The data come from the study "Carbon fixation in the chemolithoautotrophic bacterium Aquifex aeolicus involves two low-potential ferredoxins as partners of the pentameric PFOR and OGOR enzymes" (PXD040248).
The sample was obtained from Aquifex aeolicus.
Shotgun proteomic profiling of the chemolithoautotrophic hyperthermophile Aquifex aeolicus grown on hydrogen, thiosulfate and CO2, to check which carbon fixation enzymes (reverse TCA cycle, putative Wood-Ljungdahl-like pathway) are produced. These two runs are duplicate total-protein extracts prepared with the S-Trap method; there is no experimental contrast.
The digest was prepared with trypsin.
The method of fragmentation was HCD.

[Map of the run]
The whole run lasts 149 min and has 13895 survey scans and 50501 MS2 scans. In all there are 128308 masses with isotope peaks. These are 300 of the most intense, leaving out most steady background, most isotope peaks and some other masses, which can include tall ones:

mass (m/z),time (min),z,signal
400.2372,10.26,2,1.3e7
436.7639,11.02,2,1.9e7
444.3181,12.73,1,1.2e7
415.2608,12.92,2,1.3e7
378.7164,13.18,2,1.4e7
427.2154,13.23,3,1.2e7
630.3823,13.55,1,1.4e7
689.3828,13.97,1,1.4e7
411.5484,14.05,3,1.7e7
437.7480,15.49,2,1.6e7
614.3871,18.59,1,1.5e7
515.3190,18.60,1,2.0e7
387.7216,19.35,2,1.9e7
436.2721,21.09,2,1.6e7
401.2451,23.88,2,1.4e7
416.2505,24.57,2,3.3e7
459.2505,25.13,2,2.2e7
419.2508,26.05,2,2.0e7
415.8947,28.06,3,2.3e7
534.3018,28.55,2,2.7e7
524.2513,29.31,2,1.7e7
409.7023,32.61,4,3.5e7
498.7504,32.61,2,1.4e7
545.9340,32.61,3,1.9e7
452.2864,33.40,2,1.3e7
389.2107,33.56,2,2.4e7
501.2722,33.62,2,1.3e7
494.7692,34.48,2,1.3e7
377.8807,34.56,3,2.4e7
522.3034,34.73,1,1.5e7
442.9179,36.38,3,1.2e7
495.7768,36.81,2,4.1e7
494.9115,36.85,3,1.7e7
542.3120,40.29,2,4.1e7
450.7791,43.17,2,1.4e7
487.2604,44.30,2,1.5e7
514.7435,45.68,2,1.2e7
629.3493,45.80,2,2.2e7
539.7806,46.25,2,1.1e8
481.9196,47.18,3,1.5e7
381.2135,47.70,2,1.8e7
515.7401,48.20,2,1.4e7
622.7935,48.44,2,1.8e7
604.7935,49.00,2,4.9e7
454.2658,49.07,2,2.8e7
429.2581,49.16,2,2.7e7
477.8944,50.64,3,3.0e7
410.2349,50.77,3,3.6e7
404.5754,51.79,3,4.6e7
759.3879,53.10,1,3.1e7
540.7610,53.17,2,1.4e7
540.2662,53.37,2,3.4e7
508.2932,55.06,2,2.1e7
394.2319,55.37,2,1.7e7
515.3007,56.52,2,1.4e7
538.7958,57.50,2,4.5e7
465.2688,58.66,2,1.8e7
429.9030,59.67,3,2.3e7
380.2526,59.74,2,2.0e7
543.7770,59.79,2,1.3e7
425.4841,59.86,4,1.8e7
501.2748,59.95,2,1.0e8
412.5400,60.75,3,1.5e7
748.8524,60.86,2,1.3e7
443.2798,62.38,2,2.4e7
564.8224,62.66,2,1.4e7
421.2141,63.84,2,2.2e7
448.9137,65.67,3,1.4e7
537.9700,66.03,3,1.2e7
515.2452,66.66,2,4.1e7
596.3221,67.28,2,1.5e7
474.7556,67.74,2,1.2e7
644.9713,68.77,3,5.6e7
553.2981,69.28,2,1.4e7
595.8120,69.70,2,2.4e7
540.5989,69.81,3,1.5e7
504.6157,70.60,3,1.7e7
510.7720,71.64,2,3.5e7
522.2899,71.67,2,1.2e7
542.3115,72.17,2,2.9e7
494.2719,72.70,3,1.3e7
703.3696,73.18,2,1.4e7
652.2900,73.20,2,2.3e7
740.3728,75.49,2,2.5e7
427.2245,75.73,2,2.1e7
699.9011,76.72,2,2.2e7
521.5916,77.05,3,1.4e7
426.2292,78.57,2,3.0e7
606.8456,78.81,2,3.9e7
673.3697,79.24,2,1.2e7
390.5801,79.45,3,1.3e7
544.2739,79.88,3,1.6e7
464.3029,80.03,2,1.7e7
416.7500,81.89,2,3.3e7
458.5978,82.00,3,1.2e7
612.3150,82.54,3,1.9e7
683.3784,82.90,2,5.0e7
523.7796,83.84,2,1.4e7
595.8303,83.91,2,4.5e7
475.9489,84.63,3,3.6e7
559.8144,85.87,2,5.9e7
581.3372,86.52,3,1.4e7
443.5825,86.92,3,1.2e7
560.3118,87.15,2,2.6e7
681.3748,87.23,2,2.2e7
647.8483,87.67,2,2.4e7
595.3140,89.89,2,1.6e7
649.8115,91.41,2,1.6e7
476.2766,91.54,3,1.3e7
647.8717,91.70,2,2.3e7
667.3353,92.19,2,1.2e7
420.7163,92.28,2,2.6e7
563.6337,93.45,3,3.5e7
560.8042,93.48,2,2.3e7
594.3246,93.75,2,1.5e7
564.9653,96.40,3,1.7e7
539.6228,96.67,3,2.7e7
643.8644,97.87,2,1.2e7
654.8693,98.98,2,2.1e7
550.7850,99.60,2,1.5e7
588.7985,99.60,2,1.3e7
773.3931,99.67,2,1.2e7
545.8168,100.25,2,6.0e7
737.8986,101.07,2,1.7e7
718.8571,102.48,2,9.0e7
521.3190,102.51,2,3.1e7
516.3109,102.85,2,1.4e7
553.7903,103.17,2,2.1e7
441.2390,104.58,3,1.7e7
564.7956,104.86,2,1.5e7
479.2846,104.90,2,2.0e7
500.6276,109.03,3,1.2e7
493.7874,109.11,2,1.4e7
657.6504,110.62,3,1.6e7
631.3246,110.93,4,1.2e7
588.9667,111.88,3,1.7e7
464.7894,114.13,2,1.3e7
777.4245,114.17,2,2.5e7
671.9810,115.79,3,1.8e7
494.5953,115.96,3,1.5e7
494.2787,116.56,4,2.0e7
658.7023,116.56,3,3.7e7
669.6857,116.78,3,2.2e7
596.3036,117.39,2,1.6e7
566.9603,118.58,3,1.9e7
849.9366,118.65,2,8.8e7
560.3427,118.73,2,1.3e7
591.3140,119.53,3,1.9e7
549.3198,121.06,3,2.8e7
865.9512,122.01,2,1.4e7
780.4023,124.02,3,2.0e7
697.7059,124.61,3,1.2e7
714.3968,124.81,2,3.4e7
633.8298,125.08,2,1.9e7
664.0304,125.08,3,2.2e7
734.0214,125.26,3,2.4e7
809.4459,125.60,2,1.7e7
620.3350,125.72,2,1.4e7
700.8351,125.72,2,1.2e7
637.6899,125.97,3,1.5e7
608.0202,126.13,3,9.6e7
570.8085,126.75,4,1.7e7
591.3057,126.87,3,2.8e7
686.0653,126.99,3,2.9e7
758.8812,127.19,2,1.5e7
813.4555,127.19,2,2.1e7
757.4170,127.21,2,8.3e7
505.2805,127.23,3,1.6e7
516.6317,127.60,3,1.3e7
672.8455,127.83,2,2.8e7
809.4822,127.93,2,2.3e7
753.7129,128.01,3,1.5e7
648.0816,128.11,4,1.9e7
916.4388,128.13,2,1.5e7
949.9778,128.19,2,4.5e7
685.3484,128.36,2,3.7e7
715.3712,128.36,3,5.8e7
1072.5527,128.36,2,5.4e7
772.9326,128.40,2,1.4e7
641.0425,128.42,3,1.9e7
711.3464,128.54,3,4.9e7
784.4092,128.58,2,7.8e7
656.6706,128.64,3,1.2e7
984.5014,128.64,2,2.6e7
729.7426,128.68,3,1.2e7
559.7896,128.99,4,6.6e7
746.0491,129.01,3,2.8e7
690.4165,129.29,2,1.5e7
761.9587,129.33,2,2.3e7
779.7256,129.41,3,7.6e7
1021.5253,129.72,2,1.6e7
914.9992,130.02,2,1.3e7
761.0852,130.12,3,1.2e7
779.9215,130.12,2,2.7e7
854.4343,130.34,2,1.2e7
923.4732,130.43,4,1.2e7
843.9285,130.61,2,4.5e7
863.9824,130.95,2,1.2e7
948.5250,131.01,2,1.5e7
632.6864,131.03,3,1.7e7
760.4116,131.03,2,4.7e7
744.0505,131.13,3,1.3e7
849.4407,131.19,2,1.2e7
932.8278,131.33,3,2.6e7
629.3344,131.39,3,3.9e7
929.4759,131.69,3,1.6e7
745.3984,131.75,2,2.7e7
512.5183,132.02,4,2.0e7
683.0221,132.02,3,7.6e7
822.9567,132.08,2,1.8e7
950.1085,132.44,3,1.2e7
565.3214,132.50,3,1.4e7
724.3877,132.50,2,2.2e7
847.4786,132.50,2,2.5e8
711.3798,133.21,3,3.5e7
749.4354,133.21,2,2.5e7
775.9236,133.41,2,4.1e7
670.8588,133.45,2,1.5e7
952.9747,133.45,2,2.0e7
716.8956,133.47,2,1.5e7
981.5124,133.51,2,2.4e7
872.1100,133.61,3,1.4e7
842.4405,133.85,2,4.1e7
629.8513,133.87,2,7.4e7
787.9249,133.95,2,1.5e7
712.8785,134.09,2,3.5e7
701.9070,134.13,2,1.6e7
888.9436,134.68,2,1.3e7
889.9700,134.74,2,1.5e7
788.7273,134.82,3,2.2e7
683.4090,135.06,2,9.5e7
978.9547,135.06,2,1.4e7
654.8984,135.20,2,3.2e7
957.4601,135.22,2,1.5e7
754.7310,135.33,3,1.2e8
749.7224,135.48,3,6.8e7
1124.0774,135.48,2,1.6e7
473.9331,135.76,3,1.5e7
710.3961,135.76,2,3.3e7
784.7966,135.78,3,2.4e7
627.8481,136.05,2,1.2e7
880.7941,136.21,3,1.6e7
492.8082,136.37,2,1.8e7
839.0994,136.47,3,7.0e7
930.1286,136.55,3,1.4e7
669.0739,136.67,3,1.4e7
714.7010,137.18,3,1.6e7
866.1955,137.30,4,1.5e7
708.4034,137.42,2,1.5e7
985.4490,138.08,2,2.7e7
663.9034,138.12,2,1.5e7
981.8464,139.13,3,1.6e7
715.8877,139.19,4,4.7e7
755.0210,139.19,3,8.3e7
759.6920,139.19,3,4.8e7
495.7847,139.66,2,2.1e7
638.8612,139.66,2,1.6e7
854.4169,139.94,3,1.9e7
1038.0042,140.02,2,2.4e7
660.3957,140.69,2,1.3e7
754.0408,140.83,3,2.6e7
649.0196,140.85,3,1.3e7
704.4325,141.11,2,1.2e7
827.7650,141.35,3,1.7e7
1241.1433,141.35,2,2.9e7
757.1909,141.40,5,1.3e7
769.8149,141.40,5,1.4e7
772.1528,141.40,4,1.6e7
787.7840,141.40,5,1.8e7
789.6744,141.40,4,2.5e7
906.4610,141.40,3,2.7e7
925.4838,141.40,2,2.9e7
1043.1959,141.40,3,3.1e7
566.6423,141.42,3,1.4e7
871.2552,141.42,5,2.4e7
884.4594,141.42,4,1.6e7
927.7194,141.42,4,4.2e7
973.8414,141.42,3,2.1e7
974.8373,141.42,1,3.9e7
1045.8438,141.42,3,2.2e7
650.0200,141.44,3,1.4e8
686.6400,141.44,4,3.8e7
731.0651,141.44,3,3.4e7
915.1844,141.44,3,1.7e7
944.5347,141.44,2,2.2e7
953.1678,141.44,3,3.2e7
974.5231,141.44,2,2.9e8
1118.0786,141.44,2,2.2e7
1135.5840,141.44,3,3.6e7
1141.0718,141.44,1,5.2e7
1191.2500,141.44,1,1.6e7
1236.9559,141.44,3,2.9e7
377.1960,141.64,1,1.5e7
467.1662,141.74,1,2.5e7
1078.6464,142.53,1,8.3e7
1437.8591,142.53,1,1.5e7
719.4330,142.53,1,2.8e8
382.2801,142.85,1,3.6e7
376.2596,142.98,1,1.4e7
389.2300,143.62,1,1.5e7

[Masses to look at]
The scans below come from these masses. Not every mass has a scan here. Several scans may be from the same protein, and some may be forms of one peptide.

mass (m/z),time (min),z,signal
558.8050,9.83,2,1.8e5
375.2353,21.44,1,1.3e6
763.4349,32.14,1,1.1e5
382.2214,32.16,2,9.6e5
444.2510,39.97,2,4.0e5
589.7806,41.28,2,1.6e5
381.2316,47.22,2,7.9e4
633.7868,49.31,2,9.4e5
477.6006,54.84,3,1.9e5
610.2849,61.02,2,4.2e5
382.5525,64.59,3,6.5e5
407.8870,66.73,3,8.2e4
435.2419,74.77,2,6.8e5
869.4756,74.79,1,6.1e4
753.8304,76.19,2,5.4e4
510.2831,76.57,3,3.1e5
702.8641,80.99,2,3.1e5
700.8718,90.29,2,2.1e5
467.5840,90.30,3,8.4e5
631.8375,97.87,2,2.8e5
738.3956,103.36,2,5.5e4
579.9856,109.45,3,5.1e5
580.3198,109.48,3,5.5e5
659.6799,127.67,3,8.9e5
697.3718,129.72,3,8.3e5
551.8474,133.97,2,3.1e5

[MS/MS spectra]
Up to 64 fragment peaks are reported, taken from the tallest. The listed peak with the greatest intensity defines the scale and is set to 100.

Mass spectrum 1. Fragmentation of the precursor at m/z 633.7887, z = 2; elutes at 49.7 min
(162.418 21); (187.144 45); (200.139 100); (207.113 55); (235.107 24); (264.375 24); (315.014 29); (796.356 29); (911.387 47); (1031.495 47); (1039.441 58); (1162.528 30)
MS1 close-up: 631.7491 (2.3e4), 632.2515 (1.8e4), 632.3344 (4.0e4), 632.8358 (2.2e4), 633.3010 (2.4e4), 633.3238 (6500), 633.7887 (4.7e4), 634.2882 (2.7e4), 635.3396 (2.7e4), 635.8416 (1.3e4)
Peak annotations:
| m/z | ion |
|---|---|
| 796.356 | y7 |
| 911.387 | y8 +D |
| 1039.441 | y9 +Q |
| 200.139 | a2 |
Best candidate: NIQDSGDNFTR, 90%
Protein: Bifunctional chorismate mutase/prephenate dehydratase (pheA, O67085)

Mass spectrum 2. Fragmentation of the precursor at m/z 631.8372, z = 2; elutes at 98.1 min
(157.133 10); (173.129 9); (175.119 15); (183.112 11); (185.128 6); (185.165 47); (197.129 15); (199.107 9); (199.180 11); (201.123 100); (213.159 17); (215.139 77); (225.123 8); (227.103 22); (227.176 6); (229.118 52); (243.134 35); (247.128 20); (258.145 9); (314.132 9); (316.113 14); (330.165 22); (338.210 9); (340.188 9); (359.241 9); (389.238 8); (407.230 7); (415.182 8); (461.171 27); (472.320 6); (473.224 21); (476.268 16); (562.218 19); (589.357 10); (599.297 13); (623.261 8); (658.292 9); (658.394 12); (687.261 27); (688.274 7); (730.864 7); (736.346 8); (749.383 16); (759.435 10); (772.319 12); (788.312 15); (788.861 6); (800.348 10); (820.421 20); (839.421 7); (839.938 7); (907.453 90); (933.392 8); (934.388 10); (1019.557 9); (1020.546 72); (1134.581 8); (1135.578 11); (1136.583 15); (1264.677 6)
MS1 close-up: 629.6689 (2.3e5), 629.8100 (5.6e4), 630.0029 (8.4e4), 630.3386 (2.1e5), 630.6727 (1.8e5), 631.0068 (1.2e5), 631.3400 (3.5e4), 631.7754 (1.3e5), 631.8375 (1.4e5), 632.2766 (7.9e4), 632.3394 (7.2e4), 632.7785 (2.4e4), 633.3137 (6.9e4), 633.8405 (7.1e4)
Peak annotations:
| m/z | ion |
|---|---|
| 389.238 | y3 +LEK |
| 476.268 | y4 +S |
| 589.357 | y5 +L |
| 749.383 | y6 +C[+57.0215] |
| 820.421 | y7 +A |
| 907.453 | y8 +S |
| 1020.546 | y9 +I |
| 243.134 | b2 +EI |
| 258.145 | y2-H2O |
| 225.123 | b2-H2O |
| 338.210 | b3-H2O |
| 215.139 | a2 |
| 330.165 | internal SLE |
Best candidate: EIISAC[+57.0215]LSLEK, 99%
Protein: Bifunctional chorismate mutase/prephenate dehydratase (pheA, O67085)
Probable second peptide in the scan: VLAEDVKDPYTGEIIAR, charge 3, m/z 630.34; its peaks: y1 175.119, b2 213.159, y3 359.241, y4 472.320, y7 759.435, y10 1134.581

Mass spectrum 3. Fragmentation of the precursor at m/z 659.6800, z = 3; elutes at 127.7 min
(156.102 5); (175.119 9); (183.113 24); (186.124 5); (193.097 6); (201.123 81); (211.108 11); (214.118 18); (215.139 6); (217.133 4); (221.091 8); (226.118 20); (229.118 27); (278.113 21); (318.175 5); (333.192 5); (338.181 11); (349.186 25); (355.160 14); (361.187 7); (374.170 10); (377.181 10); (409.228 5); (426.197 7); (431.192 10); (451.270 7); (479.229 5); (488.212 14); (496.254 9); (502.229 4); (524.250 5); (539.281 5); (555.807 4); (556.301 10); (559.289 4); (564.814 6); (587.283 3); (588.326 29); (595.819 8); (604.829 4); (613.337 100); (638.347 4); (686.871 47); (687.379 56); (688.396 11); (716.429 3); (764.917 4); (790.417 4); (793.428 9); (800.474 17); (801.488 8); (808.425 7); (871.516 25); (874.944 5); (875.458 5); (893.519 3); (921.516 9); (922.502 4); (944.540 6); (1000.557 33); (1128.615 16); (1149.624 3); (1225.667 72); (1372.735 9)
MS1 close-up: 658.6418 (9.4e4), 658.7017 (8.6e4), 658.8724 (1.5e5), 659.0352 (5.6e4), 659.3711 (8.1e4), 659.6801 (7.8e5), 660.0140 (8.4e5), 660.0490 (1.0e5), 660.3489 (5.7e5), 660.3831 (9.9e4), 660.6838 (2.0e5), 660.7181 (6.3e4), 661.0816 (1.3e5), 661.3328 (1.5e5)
Peak annotations:
| m/z | ion |
|---|---|
| 175.119 | y1 +R |
| 338.181 | y2 +Y |
| 451.270 | y3 +I |
| 588.326 | y4 +H |
| 800.474 | y6 +LV |
| 871.516 | y7 +A |
| 1000.557 | y8 +E |
| 1128.615 | y9 +Q |
| 564.814 | y9^2 |
| 1225.667 | y10 +P |
| 613.337 | y10^2 |
| 1372.735 | y11 +F |
| 686.871 | y11^2 |
| 764.917 | y13^2 +GV |
| 793.428 | y14^2 +G |
| 229.118 | b2 +EV |
| 555.807 | y9-H2O^2 |
| 556.301 | y9-NH3^2 |
| 604.829 | y10-NH3^2 |
| 211.108 | b2-H2O |
| 374.170 | b3-H2O |
| 431.192 | b4-H2O |
| 488.212 | b5-H2O |
| 587.283 | b6-H2O |
| 201.123 | a2 |
| 193.097 | internal YG-CO |
| 214.118 | internal GGV |
| 221.091 | internal YG |
| 226.118 | internal PQ |
| 278.113 | internal YGG |
| 355.160 | internal PQE |
| 361.187 | internal GGVF |
| 377.181 | internal VYGG |
| 426.197 | internal PQEA |
| 502.229 | internal FPQE |
| 539.281 | internal PQEAL |
| 638.347 | internal PQEALV |
| 687.379 | y11^2 13C |
Best candidate: EVYGGVFPQEALVHIYR, 99%
Protein: Bifunctional chorismate mutase/prephenate dehydratase (pheA, O67085)

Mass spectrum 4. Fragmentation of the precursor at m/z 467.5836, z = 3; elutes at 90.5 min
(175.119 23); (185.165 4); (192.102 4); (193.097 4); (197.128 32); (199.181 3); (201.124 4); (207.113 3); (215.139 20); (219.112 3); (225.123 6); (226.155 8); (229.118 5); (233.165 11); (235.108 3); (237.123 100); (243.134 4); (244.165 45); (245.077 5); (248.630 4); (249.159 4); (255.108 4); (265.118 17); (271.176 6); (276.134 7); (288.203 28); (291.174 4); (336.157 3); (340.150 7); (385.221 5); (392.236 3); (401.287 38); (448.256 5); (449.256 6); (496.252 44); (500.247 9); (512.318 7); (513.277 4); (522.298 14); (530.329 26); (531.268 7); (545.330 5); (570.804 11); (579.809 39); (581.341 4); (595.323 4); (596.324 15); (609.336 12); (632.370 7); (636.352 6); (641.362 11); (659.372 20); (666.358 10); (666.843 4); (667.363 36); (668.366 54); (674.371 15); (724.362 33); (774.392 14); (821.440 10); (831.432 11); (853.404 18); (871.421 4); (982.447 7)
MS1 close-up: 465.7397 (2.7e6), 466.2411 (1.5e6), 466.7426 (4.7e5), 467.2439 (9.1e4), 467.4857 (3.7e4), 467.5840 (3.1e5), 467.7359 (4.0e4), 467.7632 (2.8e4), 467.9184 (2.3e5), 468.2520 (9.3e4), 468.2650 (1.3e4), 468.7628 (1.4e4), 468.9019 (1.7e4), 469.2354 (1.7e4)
Peak annotations:
| m/z | ion |
|---|---|
| 175.119 | y1 +R |
| 288.203 | y2 +L |
| 401.287 | y3 +I |
| 530.329 | y4 +E |
| 659.372 | y5 +E |
| 774.392 | y6 +D |
| 522.298 | y8^2 +RI |
| 579.809 | y9^2 +D |
| 636.352 | y10^2 +I |
| 243.134 | b2 +EI |
| 871.421 | b7 |
| 271.176 | y2-NH3 |
| 512.318 | y4-H2O |
| 641.362 | y5-H2O |
| 570.804 | y9-H2O^2 |
| 225.123 | b2-H2O |
| 340.150 | b3-H2O |
| 496.252 | b4-H2O |
| 248.630 | b4-H2O^2 |
| 609.336 | b5-H2O |
| 724.362 | b6-H2O |
| 853.404 | b7-H2O |
| 982.447 | b8-H2O |
| 215.139 | a2 |
| 201.124 | internal ID-CO |
| 229.118 | internal ID |
| 245.077 | internal DE |
| 385.221 | internal IDR |
| 500.247 | internal DRID |
Best candidate: EIDRIDEEILR, 99%
Protein: Bifunctional chorismate mutase/prephenate dehydratase (pheA, O67085)

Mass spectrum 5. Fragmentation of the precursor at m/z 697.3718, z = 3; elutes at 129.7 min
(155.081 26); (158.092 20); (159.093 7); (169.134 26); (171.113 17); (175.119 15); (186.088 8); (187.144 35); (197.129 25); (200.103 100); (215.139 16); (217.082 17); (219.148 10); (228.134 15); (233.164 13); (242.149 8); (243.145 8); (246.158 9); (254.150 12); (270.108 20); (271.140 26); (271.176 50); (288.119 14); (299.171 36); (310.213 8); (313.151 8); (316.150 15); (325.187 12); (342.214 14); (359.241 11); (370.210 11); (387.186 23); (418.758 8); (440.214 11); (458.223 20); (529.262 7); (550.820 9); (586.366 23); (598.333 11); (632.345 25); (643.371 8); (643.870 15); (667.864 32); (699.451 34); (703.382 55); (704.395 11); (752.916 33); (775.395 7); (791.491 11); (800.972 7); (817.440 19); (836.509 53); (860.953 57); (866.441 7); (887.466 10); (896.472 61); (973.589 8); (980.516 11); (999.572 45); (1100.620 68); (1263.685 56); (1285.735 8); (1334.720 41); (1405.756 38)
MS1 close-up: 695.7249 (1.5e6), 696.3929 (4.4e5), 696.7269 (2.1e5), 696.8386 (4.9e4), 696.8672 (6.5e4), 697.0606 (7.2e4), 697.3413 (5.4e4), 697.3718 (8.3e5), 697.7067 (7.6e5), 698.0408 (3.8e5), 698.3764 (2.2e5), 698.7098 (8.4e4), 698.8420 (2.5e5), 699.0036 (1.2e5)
Peak annotations:
| m/z | ion |
|---|---|
| 175.119 | y1 +R |
| 246.158 | y2 +A |
| 359.241 | y3 +L |
| 586.366 | y5 +NI |
| 699.451 | y6 +L |
| 836.509 | y7 +H |
| 418.758 | y7^2 |
| 999.572 | y8 +Y |
| 1100.620 | y9 +T |
| 550.820 | y9^2 |
| 1263.685 | y10 +Y |
| 632.345 | y10^2 |
| 1334.720 | y11 +A |
| 667.864 | y11^2 |
| 1405.756 | y12 +A |
| 703.382 | y12^2 |
| 752.916 | y13^2 +V |
| 817.440 | y14^2 +E |
| 860.953 | y15^2 +S |
| 896.472 | y16^2 +A |
| 200.103 | b3 +AGA |
| 299.171 | b4 +V |
| 370.210 | b5 +A |
| 866.441 | b17^2 |
| 158.092 | y1-NH3 |
| 342.214 | y3-NH3 |
| 887.466 | y16-H2O^2 |
| 271.176 | a4 |
| 171.113 | internal AV |
| 217.082 | internal SE |
| 228.134 | internal LN |
| 242.149 | internal AVA |
| 270.108 | internal ASE-H2O |
| 288.119 | internal ASE |
| 316.150 | internal SEV |
| 387.186 | internal VASE |
Best candidate: AGAVASEVAAYTYHLNILAR, 99%
Protein: Bifunctional chorismate mutase/prephenate dehydratase (pheA, O67085)

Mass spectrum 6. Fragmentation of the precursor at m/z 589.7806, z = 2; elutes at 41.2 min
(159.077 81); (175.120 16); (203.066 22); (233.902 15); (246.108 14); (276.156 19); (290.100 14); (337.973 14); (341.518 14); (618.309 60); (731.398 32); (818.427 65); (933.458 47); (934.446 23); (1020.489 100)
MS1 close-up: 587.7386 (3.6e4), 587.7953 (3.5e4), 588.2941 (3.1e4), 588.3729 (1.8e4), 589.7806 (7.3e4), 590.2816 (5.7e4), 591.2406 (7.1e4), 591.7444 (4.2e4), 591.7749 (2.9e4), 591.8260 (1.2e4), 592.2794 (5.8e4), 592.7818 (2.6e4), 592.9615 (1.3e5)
Peak annotations:
| m/z | ion |
|---|---|
| 276.156 | y2 +EK |
| 618.309 | y5 +ENV |
| 731.398 | y6 +I |
| 818.427 | y7 +S |
| 933.458 | y8 +D |
| 1020.489 | y9 +S |
| 159.077 | b2 +SA |
| 246.108 | b3 +S |
| 203.066 | internal SD |
| 290.100 | internal SDS |
Best candidate: SASDSIENVEK, 99%
Protein: Bifunctional chorismate mutase/prephenate dehydratase (pheA, O67085)

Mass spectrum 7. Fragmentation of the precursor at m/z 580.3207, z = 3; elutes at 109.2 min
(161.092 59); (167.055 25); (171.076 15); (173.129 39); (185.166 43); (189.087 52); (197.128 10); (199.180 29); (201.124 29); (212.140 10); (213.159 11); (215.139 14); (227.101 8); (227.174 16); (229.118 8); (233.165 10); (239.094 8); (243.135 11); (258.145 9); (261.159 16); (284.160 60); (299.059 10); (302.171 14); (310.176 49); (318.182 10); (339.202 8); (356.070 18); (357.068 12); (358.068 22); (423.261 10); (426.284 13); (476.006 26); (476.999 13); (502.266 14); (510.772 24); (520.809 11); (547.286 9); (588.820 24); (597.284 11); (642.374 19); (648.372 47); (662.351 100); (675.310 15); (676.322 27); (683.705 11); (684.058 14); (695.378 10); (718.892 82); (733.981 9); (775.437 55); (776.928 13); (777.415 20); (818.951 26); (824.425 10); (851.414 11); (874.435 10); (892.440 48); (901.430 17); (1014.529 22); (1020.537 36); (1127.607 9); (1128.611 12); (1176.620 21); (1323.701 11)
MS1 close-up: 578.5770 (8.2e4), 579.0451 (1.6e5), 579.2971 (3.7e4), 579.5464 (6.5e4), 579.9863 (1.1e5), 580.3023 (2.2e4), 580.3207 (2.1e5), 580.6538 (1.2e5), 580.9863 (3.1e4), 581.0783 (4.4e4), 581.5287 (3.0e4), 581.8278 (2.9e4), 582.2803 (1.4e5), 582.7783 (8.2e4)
Peak annotations:
| m/z | ion |
|---|---|
| 310.176 | y2 +YK |
| 423.261 | y3 +L |
| 648.372 | y6 +PGA |
| 777.415 | y7 +E |
| 892.440 | y8 +D |
| 1020.537 | y9 +K |
| 510.772 | y9^2 |
| 1176.620 | y11 +GV |
| 588.820 | y11^2 |
| 1323.701 | y12 +F |
| 662.351 | y12^2 |
| 718.892 | y13^2 +L |
| 775.437 | y14^2 +I |
| 818.951 | y15^2 +S |
| 189.087 | b2 +TS |
| 302.171 | b3 +I |
| 874.435 | y8-H2O |
| 171.076 | b2-H2O |
| 284.160 | b3-H2O |
| 161.092 | a2 |
| 173.129 | internal SI-CO |
| 199.180 | internal IL-CO |
| 201.124 | internal SI |
| 227.101 | internal EP |
| 227.174 | internal IL |
| 233.165 | internal LF-CO |
| 261.159 | internal LF |
| 318.182 | internal LFG |
| 339.202 | internal PGAL |
| 502.266 | internal PGALY |
Best candidate: TSILFGVKDEPGALYK as its M+1 isotope, 99%
Protein: Bifunctional chorismate mutase/prephenate dehydratase (pheA, O67085)

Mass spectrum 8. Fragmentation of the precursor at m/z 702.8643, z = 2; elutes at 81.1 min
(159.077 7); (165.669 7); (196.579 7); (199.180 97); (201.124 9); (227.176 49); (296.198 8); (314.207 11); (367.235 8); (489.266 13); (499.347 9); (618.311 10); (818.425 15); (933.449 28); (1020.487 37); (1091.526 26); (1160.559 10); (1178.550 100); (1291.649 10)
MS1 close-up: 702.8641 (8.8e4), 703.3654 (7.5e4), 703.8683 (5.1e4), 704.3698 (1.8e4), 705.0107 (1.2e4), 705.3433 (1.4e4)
Relative to scan 6, this peptide measures about 226.17 Da heavier. Shared peaks include scan 6's y5, y7, y8 and y9.
Peak annotations:
| m/z | ion |
|---|---|
| 489.266 | y4 |
| 618.311 | y5 +E |
| 818.425 | y7 +SI |
| 933.449 | y8 +D |
| 1020.487 | y9 +S |
| 1091.526 | y10 +A |
| 1178.550 | y11 +S |
| 1291.649 | y12 +L |
| 227.176 | b2 +LL |
| 314.207 | b3 +S |
| 1160.559 | y11-H2O |
| 296.198 | b3-H2O |
| 367.235 | b4-H2O |
| 199.180 | a2 |
| 159.077 | internal SA |
| 201.124 | internal LS |
Best candidate: LLSASDSIENVEK, 99%
Protein: Bifunctional chorismate mutase/prephenate dehydratase (pheA, O67085)

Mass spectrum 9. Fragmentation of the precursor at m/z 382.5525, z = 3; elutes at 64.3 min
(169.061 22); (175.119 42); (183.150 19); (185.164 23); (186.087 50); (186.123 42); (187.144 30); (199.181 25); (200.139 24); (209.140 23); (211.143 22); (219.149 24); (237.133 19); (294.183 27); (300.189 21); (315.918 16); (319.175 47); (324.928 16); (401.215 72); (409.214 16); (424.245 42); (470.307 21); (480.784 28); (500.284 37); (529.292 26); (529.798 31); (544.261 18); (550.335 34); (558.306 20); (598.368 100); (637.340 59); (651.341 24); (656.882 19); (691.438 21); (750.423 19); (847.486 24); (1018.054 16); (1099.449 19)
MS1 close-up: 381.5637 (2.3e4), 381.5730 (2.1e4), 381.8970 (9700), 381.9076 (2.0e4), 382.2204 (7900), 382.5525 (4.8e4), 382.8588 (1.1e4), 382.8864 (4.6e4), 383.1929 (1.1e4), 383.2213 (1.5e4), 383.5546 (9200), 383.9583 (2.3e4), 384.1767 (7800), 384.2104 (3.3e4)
Peak annotations:
| m/z | ion |
|---|---|
| 175.119 | y1 +R |
| 401.215 | y3 +PE |
| 500.284 | y4 +V |
| 637.340 | y5 +H |
| 319.175 | y5^2 |
| 750.423 | y6 +I |
| 847.486 | y7 +P |
| 424.245 | y7^2 |
| 480.784 | y8^2 +L |
| 186.087 | b2 +AN |
| 529.292 | y9-NH3^2 |
| 169.061 | b2-NH3 |
| 183.150 | internal LP-CO |
| 209.140 | internal HV-CO |
| 211.143 | internal LP |
| 237.133 | internal HV |
| 529.798 | y9-NH3^2 13C |
Best candidate: ANLPIHVPER, 99%
Protein: Bifunctional chorismate mutase/prephenate dehydratase (pheA, O67085)

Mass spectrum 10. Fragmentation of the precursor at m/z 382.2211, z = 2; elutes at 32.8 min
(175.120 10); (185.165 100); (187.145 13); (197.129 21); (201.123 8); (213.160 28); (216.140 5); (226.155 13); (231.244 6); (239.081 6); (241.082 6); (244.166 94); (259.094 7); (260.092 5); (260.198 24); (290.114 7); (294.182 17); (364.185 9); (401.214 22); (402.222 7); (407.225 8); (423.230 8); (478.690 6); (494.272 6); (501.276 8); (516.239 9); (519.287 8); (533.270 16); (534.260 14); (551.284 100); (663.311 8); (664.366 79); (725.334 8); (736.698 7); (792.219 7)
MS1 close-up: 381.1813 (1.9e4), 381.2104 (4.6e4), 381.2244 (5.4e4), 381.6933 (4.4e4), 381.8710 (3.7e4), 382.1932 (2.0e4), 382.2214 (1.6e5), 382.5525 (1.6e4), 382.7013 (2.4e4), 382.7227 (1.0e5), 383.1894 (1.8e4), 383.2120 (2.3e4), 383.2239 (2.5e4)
Peak annotations:
| m/z | ion |
|---|---|
| 244.166 | y2 +PK |
| 407.225 | y3 +Y |
| 551.284 | y5 +GS |
| 664.366 | y6 +L |
| 213.160 | b2 +VL |
| 226.155 | y2-H2O |
| 533.270 | y5-H2O |
| 534.260 | y5-NH3 |
| 185.165 | a2 |
Best candidate: VLGSYPK, 95%
Protein: Bifunctional chorismate mutase/prephenate dehydratase (pheA, O67085)

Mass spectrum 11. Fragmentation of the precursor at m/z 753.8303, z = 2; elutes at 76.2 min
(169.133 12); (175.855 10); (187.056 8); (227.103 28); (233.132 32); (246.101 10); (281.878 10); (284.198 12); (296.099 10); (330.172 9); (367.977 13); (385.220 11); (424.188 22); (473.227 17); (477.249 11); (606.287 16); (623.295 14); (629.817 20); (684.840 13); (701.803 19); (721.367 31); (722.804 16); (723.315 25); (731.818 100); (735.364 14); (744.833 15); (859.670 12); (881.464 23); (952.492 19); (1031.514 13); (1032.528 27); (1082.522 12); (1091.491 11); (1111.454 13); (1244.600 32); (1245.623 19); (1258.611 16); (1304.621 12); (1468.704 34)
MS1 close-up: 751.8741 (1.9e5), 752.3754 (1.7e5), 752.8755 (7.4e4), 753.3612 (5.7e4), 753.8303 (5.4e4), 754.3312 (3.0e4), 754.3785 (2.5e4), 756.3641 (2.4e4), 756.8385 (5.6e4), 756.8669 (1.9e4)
Peak annotations: no assignments
Best candidate: no peptide assigned
Part of the spectrum fits: M[+15.9949]LYEAFKEC[+57.0215]GIK, charge 2, m/z 752.86; its peaks: b3 424.188, y4 477.249, y5 606.287, y8 952.492, y10 1244.600

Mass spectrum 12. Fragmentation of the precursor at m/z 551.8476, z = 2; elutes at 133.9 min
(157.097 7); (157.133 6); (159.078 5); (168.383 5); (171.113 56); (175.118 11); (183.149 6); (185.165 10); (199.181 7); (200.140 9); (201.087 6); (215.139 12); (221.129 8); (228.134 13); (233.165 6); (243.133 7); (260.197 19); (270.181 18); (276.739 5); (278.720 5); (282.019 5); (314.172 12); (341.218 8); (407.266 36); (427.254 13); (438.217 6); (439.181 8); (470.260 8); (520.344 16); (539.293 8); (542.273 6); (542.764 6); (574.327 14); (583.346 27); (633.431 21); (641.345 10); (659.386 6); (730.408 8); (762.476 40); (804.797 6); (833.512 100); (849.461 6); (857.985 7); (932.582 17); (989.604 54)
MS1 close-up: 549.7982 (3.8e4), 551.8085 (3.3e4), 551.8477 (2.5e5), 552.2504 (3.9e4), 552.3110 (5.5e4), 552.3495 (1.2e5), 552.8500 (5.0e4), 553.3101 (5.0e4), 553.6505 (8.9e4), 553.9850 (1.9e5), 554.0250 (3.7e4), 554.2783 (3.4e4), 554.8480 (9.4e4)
Peak annotations:
| m/z | ion |
|---|---|
| 260.197 | y2 +LK |
| 407.266 | y3 +F |
| 520.344 | y4 +I |
| 633.431 | y5 +L |
| 762.476 | y6 +E |
| 833.512 | y7 +A |
| 932.582 | y8 +V |
| 989.604 | y9 +G |
| 171.113 | b2 +LG |
| 270.181 | b3 +V |
| 341.218 | b4 +A |
| 470.260 | b5 +E |
| 583.346 | b6 +L |
| 157.097 | internal GV |
| 201.087 | internal AE |
| 215.139 | internal EL-CO |
| 228.134 | internal GVA |
| 243.133 | internal EL |
| 314.172 | internal AEL |
| 427.254 | internal AELI |
Best candidate: LGVAELIFLK, 99%
Protein: Transcription antitermination protein NusB (nusB, O66530)

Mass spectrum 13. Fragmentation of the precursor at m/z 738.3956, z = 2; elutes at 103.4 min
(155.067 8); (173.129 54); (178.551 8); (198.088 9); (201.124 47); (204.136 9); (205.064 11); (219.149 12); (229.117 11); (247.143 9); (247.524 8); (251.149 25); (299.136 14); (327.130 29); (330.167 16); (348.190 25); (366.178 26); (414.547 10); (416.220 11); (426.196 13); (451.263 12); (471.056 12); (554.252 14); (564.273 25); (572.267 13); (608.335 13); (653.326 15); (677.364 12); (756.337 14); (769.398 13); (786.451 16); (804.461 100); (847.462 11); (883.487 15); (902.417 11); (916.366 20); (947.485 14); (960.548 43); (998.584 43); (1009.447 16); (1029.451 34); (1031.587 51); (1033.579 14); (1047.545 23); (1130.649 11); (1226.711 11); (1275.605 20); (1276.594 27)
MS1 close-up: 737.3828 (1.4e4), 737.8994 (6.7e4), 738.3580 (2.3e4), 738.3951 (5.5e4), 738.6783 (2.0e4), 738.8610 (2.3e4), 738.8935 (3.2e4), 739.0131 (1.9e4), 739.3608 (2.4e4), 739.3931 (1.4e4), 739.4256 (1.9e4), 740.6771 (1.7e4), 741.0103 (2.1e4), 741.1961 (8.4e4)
Peak annotations: no assignments
Best candidate: unidentified
Part of the spectrum fits: GGTEVAGVPVFNTVK, charge 2, m/z 737.90; its peaks: b7 572.267, y7 804.461, y9 960.548, y10 1031.587, y11 1130.649

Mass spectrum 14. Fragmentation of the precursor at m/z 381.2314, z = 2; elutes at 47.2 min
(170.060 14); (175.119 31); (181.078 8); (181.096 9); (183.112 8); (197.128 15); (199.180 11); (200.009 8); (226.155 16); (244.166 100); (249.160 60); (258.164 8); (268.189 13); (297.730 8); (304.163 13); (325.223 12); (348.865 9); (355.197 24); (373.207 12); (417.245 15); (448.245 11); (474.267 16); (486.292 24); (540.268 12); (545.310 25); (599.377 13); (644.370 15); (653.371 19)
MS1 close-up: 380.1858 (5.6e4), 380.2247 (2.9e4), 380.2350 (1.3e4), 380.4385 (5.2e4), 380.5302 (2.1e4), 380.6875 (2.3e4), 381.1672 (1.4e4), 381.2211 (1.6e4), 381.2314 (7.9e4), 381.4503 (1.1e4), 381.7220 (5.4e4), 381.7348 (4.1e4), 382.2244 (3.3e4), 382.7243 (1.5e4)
Peak annotations: no assignments
Best candidate: no confident match

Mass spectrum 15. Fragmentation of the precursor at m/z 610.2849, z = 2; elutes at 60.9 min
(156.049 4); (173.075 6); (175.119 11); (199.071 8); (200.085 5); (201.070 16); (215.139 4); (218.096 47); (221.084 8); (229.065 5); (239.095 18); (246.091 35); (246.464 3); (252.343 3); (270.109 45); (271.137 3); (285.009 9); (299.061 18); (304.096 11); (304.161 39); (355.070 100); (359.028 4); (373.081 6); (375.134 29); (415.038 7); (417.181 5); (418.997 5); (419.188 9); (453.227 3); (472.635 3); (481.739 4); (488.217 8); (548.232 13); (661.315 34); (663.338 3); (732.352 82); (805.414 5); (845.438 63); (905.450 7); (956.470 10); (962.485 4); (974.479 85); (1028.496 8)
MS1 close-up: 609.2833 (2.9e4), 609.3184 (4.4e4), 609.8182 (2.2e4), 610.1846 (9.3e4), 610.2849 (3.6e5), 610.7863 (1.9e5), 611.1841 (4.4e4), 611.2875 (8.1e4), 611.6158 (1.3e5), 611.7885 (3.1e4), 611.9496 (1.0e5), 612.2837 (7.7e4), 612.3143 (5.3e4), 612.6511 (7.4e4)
Peak annotations:
| m/z | ion |
|---|---|
| 175.119 | y1 +R |
| 304.161 | y2 +E |
| 419.188 | y3 +D |
| 548.232 | y4 +E |
| 661.315 | y5 +L |
| 732.352 | y6 +A |
| 845.438 | y7 +I |
| 974.479 | y8 +E |
| 246.091 | b2 +AC[+71.0371] |
| 375.134 | b3 +E |
| 488.217 | b4 +I |
| 956.470 | y8-H2O |
| 218.096 | a2 |
| 304.096 | internal C[+71.0371]E |
| 417.181 | internal C[+71.0371]EI |
Best candidate: AC[+71.0371]EIALEDER, 75% / something unlisted, 25%
Protein: Bifunctional chorismate mutase/prephenate dehydratase (pheA, O67085), if the peptide is right

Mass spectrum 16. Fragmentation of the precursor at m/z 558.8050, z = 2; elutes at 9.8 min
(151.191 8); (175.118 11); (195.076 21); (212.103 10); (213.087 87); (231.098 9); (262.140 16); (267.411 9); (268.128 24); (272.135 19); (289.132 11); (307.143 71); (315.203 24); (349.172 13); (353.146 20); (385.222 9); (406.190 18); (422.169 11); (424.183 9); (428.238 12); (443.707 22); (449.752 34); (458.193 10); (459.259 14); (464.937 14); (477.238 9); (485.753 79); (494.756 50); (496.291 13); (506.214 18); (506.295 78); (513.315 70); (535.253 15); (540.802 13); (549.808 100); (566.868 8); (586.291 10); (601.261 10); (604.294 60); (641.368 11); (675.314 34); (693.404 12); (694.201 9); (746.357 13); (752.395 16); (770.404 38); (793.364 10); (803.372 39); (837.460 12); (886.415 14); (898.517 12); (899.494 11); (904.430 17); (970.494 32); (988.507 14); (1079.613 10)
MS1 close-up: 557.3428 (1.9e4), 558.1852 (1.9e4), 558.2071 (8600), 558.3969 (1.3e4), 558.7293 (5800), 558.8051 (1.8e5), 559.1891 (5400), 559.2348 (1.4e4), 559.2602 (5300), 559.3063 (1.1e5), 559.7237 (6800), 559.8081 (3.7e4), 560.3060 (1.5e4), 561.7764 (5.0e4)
Peak annotations:
| m/z | ion |
|---|---|
| 262.140 | y2 +DK |
| 349.172 | y3 +S |
| 406.190 | y4 +G |
| 604.294 | y6 +PT |
| 272.135 | b2 +RD |
| 385.222 | b3 +L |
| 513.315 | b4 +K |
| 428.238 | b8^2 |
| 970.494 | b9 +D |
| 485.753 | b9^2 |
| 496.291 | b4-NH3 |
| 693.404 | b6-H2O |
| 837.460 | b8-H2O |
| 477.238 | b9-NH3^2 |
Best candidate: RDLKPTGSDK, 99%
Protein: Bifunctional chorismate mutase/prephenate dehydratase (pheA, O67085)

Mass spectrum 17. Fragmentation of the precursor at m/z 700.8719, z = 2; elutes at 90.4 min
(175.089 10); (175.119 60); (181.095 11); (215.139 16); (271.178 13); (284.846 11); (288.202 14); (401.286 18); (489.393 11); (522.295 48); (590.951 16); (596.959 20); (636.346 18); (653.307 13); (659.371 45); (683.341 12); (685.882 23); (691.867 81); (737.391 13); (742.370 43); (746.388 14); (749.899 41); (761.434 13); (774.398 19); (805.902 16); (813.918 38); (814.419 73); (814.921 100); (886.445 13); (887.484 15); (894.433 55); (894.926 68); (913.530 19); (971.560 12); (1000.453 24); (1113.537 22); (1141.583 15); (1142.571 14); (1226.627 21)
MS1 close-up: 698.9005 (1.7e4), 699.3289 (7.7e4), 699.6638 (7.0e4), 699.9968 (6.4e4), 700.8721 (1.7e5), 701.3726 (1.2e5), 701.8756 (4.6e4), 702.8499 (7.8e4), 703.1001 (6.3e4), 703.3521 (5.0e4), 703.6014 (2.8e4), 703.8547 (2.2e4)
The same neutral mass as scan 4, in a different charge state and at about the same time. Shared peaks include that scan's y1, y2, y3, y5, y6, y8^2 and y10^2.
Peak annotations:
| m/z | ion |
|---|---|
| 175.119 | y1 +R |
| 288.202 | y2 +L |
| 401.286 | y3 +I |
| 659.371 | y5 +EE |
| 774.398 | y6 +D |
| 887.484 | y7 +I |
| 522.295 | y8^2 +R |
| 636.346 | y10^2 +ID |
| 742.370 | b6 |
| 1000.453 | b8 +EE |
| 1113.537 | b9 +I |
| 1226.627 | b10 +L |
| 271.178 | y2-NH3 |
| 1141.583 | y9-NH3 |
| 215.139 | a2 |
| 691.867 | p-H2O^2 |
Best candidate: EIDRIDEEILR, 99%
Protein: Bifunctional chorismate mutase/prephenate dehydratase (pheA, O67085)

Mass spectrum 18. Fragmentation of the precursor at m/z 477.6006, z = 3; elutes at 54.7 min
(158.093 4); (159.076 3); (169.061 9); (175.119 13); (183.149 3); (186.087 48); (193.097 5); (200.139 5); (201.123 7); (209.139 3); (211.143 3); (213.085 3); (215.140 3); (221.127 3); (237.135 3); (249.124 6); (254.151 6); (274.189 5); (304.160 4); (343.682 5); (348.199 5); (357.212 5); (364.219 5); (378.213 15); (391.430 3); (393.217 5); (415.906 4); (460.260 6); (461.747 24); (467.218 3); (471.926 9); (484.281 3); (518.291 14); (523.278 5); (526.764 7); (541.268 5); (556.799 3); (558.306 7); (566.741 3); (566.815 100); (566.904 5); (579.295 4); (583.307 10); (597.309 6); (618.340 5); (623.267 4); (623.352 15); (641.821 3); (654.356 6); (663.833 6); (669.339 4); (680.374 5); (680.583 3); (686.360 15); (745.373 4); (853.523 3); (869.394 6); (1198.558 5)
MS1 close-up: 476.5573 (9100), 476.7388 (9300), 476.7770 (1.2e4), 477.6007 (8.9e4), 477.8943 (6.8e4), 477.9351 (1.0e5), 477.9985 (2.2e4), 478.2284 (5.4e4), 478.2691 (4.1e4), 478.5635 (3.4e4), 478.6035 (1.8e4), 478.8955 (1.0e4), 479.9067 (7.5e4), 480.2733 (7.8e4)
Against scan 9, this peptide measures about 285.14 Da heavier. Recurring here: scan 9's b2 and y1. Moved by the same mass, divided by the ion's charge: scan 9's y3 to 686.360 (y5 here), y5^2 to 461.747 (y7^2 here), y7^2 to 566.815 (y9^2 here), y8^2 to 623.352 (y10^2 here).
Peak annotations:
| m/z | ion |
|---|---|
| 175.119 | y1 +R |
| 304.160 | y2 +E |
| 460.260 | y3 +R |
| 686.360 | y5 +PE |
| 343.682 | y5^2 |
| 393.217 | y6^2 +V |
| 461.747 | y7^2 +H |
| 518.291 | y8^2 +I |
| 566.815 | y9^2 +P |
| 623.352 | y10^2 +L |
| 415.906 | y10^3 |
| 680.374 | y11^2 +N |
| 186.087 | b2 +AN |
| 669.339 | y5-NH3 |
| 558.306 | y9-NH3^2 |
| 169.061 | b2-NH3 |
| 378.213 | b4-H2O |
| 364.219 | b7-H2O^2 |
| 158.093 | a2 |
| 471.926 | p-NH3^3 |
| 183.149 | internal LP-CO |
| 209.139 | internal HV-CO |
| 211.143 | internal LP |
| 237.135 | internal HV |
Best candidate: ANLPIHVPERER, 99%
Protein: Bifunctional chorismate mutase/prephenate dehydratase (pheA, O67085)

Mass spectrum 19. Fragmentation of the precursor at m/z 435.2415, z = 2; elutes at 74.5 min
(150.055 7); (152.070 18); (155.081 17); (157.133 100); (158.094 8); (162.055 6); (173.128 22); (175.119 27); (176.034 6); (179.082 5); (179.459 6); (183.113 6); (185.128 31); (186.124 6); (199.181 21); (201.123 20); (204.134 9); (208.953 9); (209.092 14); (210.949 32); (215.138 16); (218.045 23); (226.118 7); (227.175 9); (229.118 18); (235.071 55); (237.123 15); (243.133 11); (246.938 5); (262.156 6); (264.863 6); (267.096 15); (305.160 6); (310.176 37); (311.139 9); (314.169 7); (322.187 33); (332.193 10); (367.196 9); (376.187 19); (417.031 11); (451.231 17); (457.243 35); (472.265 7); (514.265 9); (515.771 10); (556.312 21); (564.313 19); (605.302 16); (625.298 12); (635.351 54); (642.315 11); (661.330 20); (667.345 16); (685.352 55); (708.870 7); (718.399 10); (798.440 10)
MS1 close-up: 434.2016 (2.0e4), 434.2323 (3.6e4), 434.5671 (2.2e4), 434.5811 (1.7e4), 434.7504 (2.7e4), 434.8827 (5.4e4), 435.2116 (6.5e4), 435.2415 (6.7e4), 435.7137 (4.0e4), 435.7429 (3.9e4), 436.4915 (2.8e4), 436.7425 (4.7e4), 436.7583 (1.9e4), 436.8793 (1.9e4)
Peak annotations:
| m/z | ion |
|---|---|
| 310.176 | y2 +YK |
| 457.243 | y3 +F |
| 556.312 | y4 +V |
| 685.352 | y5 +E |
| 798.440 | y6 +L |
| 185.128 | b2 +AL |
| 314.169 | b3 +E |
| 667.345 | y5-H2O |
| 157.133 | a2 |
| 376.187 | internal EVF |
Best candidate: ALEVFYK, 99%
Protein: Bifunctional chorismate mutase/prephenate dehydratase (pheA, O67085)

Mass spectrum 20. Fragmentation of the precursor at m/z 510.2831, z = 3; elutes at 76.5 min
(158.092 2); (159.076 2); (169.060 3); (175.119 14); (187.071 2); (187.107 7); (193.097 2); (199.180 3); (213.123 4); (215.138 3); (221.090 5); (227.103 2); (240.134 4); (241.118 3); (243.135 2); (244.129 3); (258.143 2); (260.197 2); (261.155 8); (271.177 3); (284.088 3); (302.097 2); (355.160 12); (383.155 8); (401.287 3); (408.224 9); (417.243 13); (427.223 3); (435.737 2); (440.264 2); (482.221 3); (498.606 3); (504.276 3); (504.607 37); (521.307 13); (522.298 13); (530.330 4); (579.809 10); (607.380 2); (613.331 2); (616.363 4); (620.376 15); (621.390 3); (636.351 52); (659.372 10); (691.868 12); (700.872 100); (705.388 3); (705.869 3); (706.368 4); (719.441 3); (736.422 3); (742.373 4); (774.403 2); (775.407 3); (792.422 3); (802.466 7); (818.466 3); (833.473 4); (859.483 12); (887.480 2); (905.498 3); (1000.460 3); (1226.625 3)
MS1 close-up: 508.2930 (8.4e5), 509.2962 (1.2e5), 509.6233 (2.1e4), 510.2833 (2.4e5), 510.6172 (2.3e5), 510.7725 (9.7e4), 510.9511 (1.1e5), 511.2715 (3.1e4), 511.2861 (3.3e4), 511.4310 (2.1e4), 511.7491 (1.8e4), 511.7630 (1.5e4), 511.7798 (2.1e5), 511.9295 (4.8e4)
Against scan 17, the neutral mass is about 128.10 Da heavier. The peaks in common include scan 17's y1, y3, y5, y6, y7, y8^2 and y10^2.
Peak annotations:
| m/z | ion |
|---|---|
| 175.119 | y1 +R |
| 401.287 | y3 +IL |
| 530.330 | y4 +E |
| 659.372 | y5 +E |
| 774.403 | y6 +D |
| 887.480 | y7 +I |
| 522.298 | y8^2 +R |
| 579.809 | y9^2 +D |
| 636.351 | y10^2 +I |
| 700.872 | y11^2 +E |
| 258.143 | b2 +KE |
| 435.737 | b7^2 |
| 158.092 | y1-NH3 |
| 271.177 | y2-NH3 |
| 691.868 | y11-H2O^2 |
| 240.134 | b2-H2O |
| 241.118 | b2-NH3 |
| 427.223 | b7-NH3^2 |
| 504.276 | p-H2O^3 |
| 504.607 | p-NH3^3 |
| 215.138 | internal EI-CO |
| 243.135 | internal EI |
Best candidate: KEIDRIDEEILR, 99%
Protein: Bifunctional chorismate mutase/prephenate dehydratase (pheA, O67085)

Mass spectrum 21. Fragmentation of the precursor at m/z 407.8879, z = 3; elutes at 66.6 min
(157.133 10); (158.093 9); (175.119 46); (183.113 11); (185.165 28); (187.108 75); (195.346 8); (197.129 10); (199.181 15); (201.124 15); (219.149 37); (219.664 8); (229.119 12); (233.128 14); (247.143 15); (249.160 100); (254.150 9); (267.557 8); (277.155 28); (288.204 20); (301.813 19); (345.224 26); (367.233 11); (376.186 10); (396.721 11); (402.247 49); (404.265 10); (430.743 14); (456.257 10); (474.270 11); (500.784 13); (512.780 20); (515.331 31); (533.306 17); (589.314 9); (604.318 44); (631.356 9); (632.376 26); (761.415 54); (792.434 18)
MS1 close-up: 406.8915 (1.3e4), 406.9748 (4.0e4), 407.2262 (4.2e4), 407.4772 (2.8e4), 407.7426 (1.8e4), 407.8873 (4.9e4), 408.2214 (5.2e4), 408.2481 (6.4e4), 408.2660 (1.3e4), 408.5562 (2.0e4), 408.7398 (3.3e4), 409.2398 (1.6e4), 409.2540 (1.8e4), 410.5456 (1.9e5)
Peak annotations:
| m/z | ion |
|---|---|
| 175.119 | y1 +R |
| 404.265 | y3 +TK |
| 533.306 | y4 +E |
| 632.376 | y5 +V |
| 761.415 | y6 +E |
| 430.743 | y7^2 +V |
| 158.093 | y1-NH3 |
| 187.108 | a2 |
| 376.186 | internal FVE |
Best candidate: DVFVEVETKR, 95%
Protein: Bifunctional chorismate mutase/prephenate dehydratase (pheA, O67085)

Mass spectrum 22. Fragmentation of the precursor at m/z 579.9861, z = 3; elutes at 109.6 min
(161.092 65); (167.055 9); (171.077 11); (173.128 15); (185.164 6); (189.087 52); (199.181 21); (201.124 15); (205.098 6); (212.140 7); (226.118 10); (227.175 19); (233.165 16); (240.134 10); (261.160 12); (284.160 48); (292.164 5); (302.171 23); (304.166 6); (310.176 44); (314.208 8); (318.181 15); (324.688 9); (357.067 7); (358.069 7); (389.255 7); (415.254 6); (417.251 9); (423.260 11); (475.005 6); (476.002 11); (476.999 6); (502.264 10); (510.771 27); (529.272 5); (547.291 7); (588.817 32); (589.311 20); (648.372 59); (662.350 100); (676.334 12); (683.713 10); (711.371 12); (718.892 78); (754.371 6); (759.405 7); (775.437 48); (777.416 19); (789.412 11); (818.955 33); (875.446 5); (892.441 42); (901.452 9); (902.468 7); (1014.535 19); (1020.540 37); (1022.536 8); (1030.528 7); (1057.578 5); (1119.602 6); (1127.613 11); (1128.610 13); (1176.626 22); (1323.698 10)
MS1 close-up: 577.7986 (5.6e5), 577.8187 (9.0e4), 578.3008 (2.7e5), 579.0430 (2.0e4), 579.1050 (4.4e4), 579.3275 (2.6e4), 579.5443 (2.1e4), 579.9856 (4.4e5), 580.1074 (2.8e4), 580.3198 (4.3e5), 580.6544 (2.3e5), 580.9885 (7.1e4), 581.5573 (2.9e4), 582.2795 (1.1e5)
Peak annotations:
| m/z | ion |
|---|---|
| 310.176 | y2 +YK |
| 423.260 | y3 +L |
| 648.372 | y6 +PGA |
| 324.688 | y6^2 |
| 777.416 | y7 +E |
| 892.441 | y8 +D |
| 1020.540 | y9 +K |
| 510.771 | y9^2 |
| 1119.602 | y10 +V |
| 1176.626 | y11 +G |
| 588.817 | y11^2 |
| 1323.698 | y12 +F |
| 662.350 | y12^2 |
| 718.892 | y13^2 +L |
| 775.437 | y14^2 +I |
| 818.955 | y15^2 +S |
| 189.087 | b2 +TS |
| 302.171 | b3 +I |
| 415.254 | b4 +L |
| 292.164 | y2-H2O |
| 759.405 | y7-H2O |
| 502.264 | y9-NH3^2 |
| 171.077 | b2-H2O |
| 284.160 | b3-H2O |
| 161.092 | a2 |
| 173.128 | internal SI-CO |
| 199.181 | internal IL-CO |
| 201.124 | internal SI |
| 205.098 | internal FG |
| 226.118 | internal PGA |
| 227.175 | internal IL |
| 233.165 | internal LF-CO |
| 261.160 | internal LF |
| 304.166 | internal FGV |
| 314.208 | internal SIL |
| 318.181 | internal LFG |
| 417.251 | internal LFGV |
Best candidate: TSILFGVKDEPGALYK, 99%
Protein: Bifunctional chorismate mutase/prephenate dehydratase (pheA, O67085)

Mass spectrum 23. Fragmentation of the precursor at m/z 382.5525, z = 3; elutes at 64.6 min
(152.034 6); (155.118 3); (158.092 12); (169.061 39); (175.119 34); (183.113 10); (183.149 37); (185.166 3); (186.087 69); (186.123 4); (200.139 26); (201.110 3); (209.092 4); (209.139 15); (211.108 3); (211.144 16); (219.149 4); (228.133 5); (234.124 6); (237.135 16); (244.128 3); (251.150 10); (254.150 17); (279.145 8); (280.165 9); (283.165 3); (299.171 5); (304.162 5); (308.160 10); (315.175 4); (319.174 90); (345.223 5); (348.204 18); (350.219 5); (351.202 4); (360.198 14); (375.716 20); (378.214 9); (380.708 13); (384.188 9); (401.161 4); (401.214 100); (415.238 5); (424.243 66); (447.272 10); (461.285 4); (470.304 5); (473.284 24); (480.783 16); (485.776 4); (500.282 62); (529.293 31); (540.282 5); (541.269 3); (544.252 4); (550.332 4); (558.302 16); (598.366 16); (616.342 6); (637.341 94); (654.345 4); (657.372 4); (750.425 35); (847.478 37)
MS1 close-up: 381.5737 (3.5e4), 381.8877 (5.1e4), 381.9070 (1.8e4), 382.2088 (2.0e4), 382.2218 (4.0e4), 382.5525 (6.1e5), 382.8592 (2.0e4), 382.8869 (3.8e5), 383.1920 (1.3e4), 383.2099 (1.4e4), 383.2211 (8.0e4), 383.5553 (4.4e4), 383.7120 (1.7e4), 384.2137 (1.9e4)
Same precursor as scan 9 and at about the same time. Recurring here: scan 9's y3, y4, y5, y5^2, y6, y7, y7^2 and y8^2.
Peak annotations:
| m/z | ion |
|---|---|
| 175.119 | y1 +R |
| 304.162 | y2 +E |
| 401.214 | y3 +P |
| 201.110 | y3^2 |
| 500.282 | y4 +V |
| 637.341 | y5 +H |
| 319.174 | y5^2 |
| 750.425 | y6 +I |
| 375.716 | y6^2 |
| 847.478 | y7 +P |
| 424.243 | y7^2 |
| 283.165 | y7^3 |
| 480.783 | y8^2 +L |
| 186.087 | b2 +AN |
| 299.171 | b3 +L |
| 384.188 | y3-NH3 |
| 415.238 | y7-H2O^2 |
| 529.293 | y9-NH3^2 |
| 169.061 | b2-NH3 |
| 378.214 | b4-H2O |
| 315.175 | b6-NH3^2 |
| 158.092 | a2 |
| 183.149 | internal LP-CO |
| 200.139 | internal NL-CO |
| 209.139 | internal HV-CO |
| 211.144 | internal LP |
| 228.133 | internal NL |
| 237.135 | internal HV |
| 251.150 | internal IH |
| 348.204 | internal PIH |
| 350.219 | internal IHV |
| 447.272 | internal PIHV |
| 461.285 | internal LPIH |
Best candidate: ANLPIHVPER, 99%
Protein: Bifunctional chorismate mutase/prephenate dehydratase (pheA, O67085)

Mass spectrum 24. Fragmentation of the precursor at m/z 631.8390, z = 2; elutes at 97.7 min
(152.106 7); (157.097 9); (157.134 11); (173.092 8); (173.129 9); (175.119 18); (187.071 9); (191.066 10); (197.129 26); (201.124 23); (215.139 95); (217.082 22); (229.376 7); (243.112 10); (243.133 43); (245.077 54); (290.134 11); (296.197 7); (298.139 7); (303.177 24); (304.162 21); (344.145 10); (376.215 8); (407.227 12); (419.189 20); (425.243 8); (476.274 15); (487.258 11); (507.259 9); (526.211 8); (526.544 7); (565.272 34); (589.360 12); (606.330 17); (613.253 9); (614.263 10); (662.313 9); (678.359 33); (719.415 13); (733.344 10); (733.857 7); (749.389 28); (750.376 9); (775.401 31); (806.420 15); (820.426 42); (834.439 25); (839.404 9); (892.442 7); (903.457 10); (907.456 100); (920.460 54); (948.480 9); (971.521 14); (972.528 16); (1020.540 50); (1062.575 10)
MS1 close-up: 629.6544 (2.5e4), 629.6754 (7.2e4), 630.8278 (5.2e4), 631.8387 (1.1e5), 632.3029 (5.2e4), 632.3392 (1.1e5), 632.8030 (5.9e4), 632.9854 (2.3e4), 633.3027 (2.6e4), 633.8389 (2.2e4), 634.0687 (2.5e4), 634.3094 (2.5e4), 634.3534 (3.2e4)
Same precursor as scan 2 and at about the same time. The peaks in common include that scan's b2, y4, y5, y6, y7, y8 and y9.
Peak annotations:
| m/z | ion |
|---|---|
| 476.274 | y4 |
| 589.360 | y5 +L |
| 749.389 | y6 +C[+57.0215] |
| 820.426 | y7 +A |
| 907.456 | y8 +S |
| 1020.540 | y9 +I |
| 243.133 | b2 +EI |
| 425.243 | b4-H2O |
| 215.139 | a2 |
Best candidate: EIISAC[+57.0215]LSLEK, 99%
Protein: Bifunctional chorismate mutase/prephenate dehydratase (pheA, O67085)
Probable second peptide in the scan: DEVNQLFDGAR, charge 2, m/z 632.30; its peaks: y1 175.119, b2 245.077, y3 303.177, b3 344.145, y5 565.272, y6 678.359, y7 806.420, y8 920.460

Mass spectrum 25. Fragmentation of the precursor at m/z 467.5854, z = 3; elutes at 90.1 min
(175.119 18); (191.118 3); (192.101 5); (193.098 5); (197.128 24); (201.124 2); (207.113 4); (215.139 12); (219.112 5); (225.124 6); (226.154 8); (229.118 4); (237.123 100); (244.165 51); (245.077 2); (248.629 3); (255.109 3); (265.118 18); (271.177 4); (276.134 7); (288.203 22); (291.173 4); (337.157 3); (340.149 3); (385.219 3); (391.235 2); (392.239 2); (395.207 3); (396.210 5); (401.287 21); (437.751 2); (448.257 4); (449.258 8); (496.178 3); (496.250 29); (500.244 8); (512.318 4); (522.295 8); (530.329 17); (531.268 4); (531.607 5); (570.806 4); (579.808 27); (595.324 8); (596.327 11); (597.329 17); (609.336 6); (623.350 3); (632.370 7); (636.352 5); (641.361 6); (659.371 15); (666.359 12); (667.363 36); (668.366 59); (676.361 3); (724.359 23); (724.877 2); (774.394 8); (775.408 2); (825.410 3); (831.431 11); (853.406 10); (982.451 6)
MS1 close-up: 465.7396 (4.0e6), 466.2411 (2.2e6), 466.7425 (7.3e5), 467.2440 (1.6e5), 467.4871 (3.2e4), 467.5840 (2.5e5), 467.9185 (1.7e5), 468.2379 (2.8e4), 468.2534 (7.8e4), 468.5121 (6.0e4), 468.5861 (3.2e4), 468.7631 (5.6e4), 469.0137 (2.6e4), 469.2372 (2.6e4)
The same neutral mass as scan 17, in a different charge state and at about the same time. The peaks in common include that scan's y1, y2, y3, y5, y6, y8^2 and y10^2.
Peak annotations:
| m/z | ion |
|---|---|
| 175.119 | y1 +R |
| 288.203 | y2 +L |
| 401.287 | y3 +I |
| 530.329 | y4 +E |
| 659.371 | y5 +E |
| 774.394 | y6 +D |
| 522.295 | y8^2 +RI |
| 579.808 | y9^2 +D |
| 636.352 | y10^2 +I |
| 271.177 | y2-NH3 |
| 512.318 | y4-H2O |
| 641.361 | y5-H2O |
| 570.806 | y9-H2O^2 |
| 225.124 | b2-H2O |
| 340.149 | b3-H2O |
| 496.250 | b4-H2O |
| 248.629 | b4-H2O^2 |
| 609.336 | b5-H2O |
| 724.359 | b6-H2O |
| 853.406 | b7-H2O |
| 982.451 | b8-H2O |
| 215.139 | a2 |
| 385.219 | internal IDR |
| 500.244 | internal DRID |
Best candidate: EIDRIDEEILR, 99%
Protein: Bifunctional chorismate mutase/prephenate dehydratase (pheA, O67085)

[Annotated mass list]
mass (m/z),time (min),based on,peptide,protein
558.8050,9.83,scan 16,RDLKPTGSDK,pheA
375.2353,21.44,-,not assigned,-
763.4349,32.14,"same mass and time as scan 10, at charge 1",VLGSYPK,pheA
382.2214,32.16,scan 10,VLGSYPK,pheA
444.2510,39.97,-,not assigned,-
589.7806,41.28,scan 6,SASDSIENVEK,pheA
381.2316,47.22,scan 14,not assigned,-
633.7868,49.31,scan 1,NIQDSGDNFTR,pheA
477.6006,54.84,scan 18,ANLPIHVPERER,pheA
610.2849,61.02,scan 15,AC[+71.0371]EIALEDER (uncertain),"pheA, if the peptide is right"
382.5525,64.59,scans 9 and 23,ANLPIHVPER,pheA
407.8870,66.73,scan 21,DVFVEVETKR,pheA
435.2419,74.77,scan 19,ALEVFYK,pheA
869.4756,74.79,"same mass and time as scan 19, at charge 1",ALEVFYK,pheA
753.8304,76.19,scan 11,not assigned,-
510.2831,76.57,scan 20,KEIDRIDEEILR,pheA
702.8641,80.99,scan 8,LLSASDSIENVEK,pheA
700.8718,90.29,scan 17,EIDRIDEEILR,pheA
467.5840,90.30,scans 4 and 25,EIDRIDEEILR,pheA
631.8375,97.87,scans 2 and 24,EIISAC[+57.0215]LSLEK,pheA
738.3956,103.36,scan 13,not assigned,-
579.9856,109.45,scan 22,TSILFGVKDEPGALYK,pheA
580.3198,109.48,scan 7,TSILFGVKDEPGALYK as its M+1 isotope,pheA
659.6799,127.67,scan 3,EVYGGVFPQEALVHIYR,pheA
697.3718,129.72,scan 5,AGAVASEVAAYTYHLNILAR,pheA
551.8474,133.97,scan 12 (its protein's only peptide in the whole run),LGVAELIFLK,nusB (rests on one peptide)

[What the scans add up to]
- Scans 1, 2, 3, 4, 5, 6, 7, 8, 9, 10, 16, 17, 18, 19, 20, 21, 22, 23, 24 and 25: 15 peptides of Bifunctional chorismate mutase/prephenate dehydratase (pheA, O67085). These scans cover residues 9-20, 39-50, 62-89, 125-134, 176-188, 231-261, 268-300 and 351-357 of its 362 residues. Scan 15 may belong here too.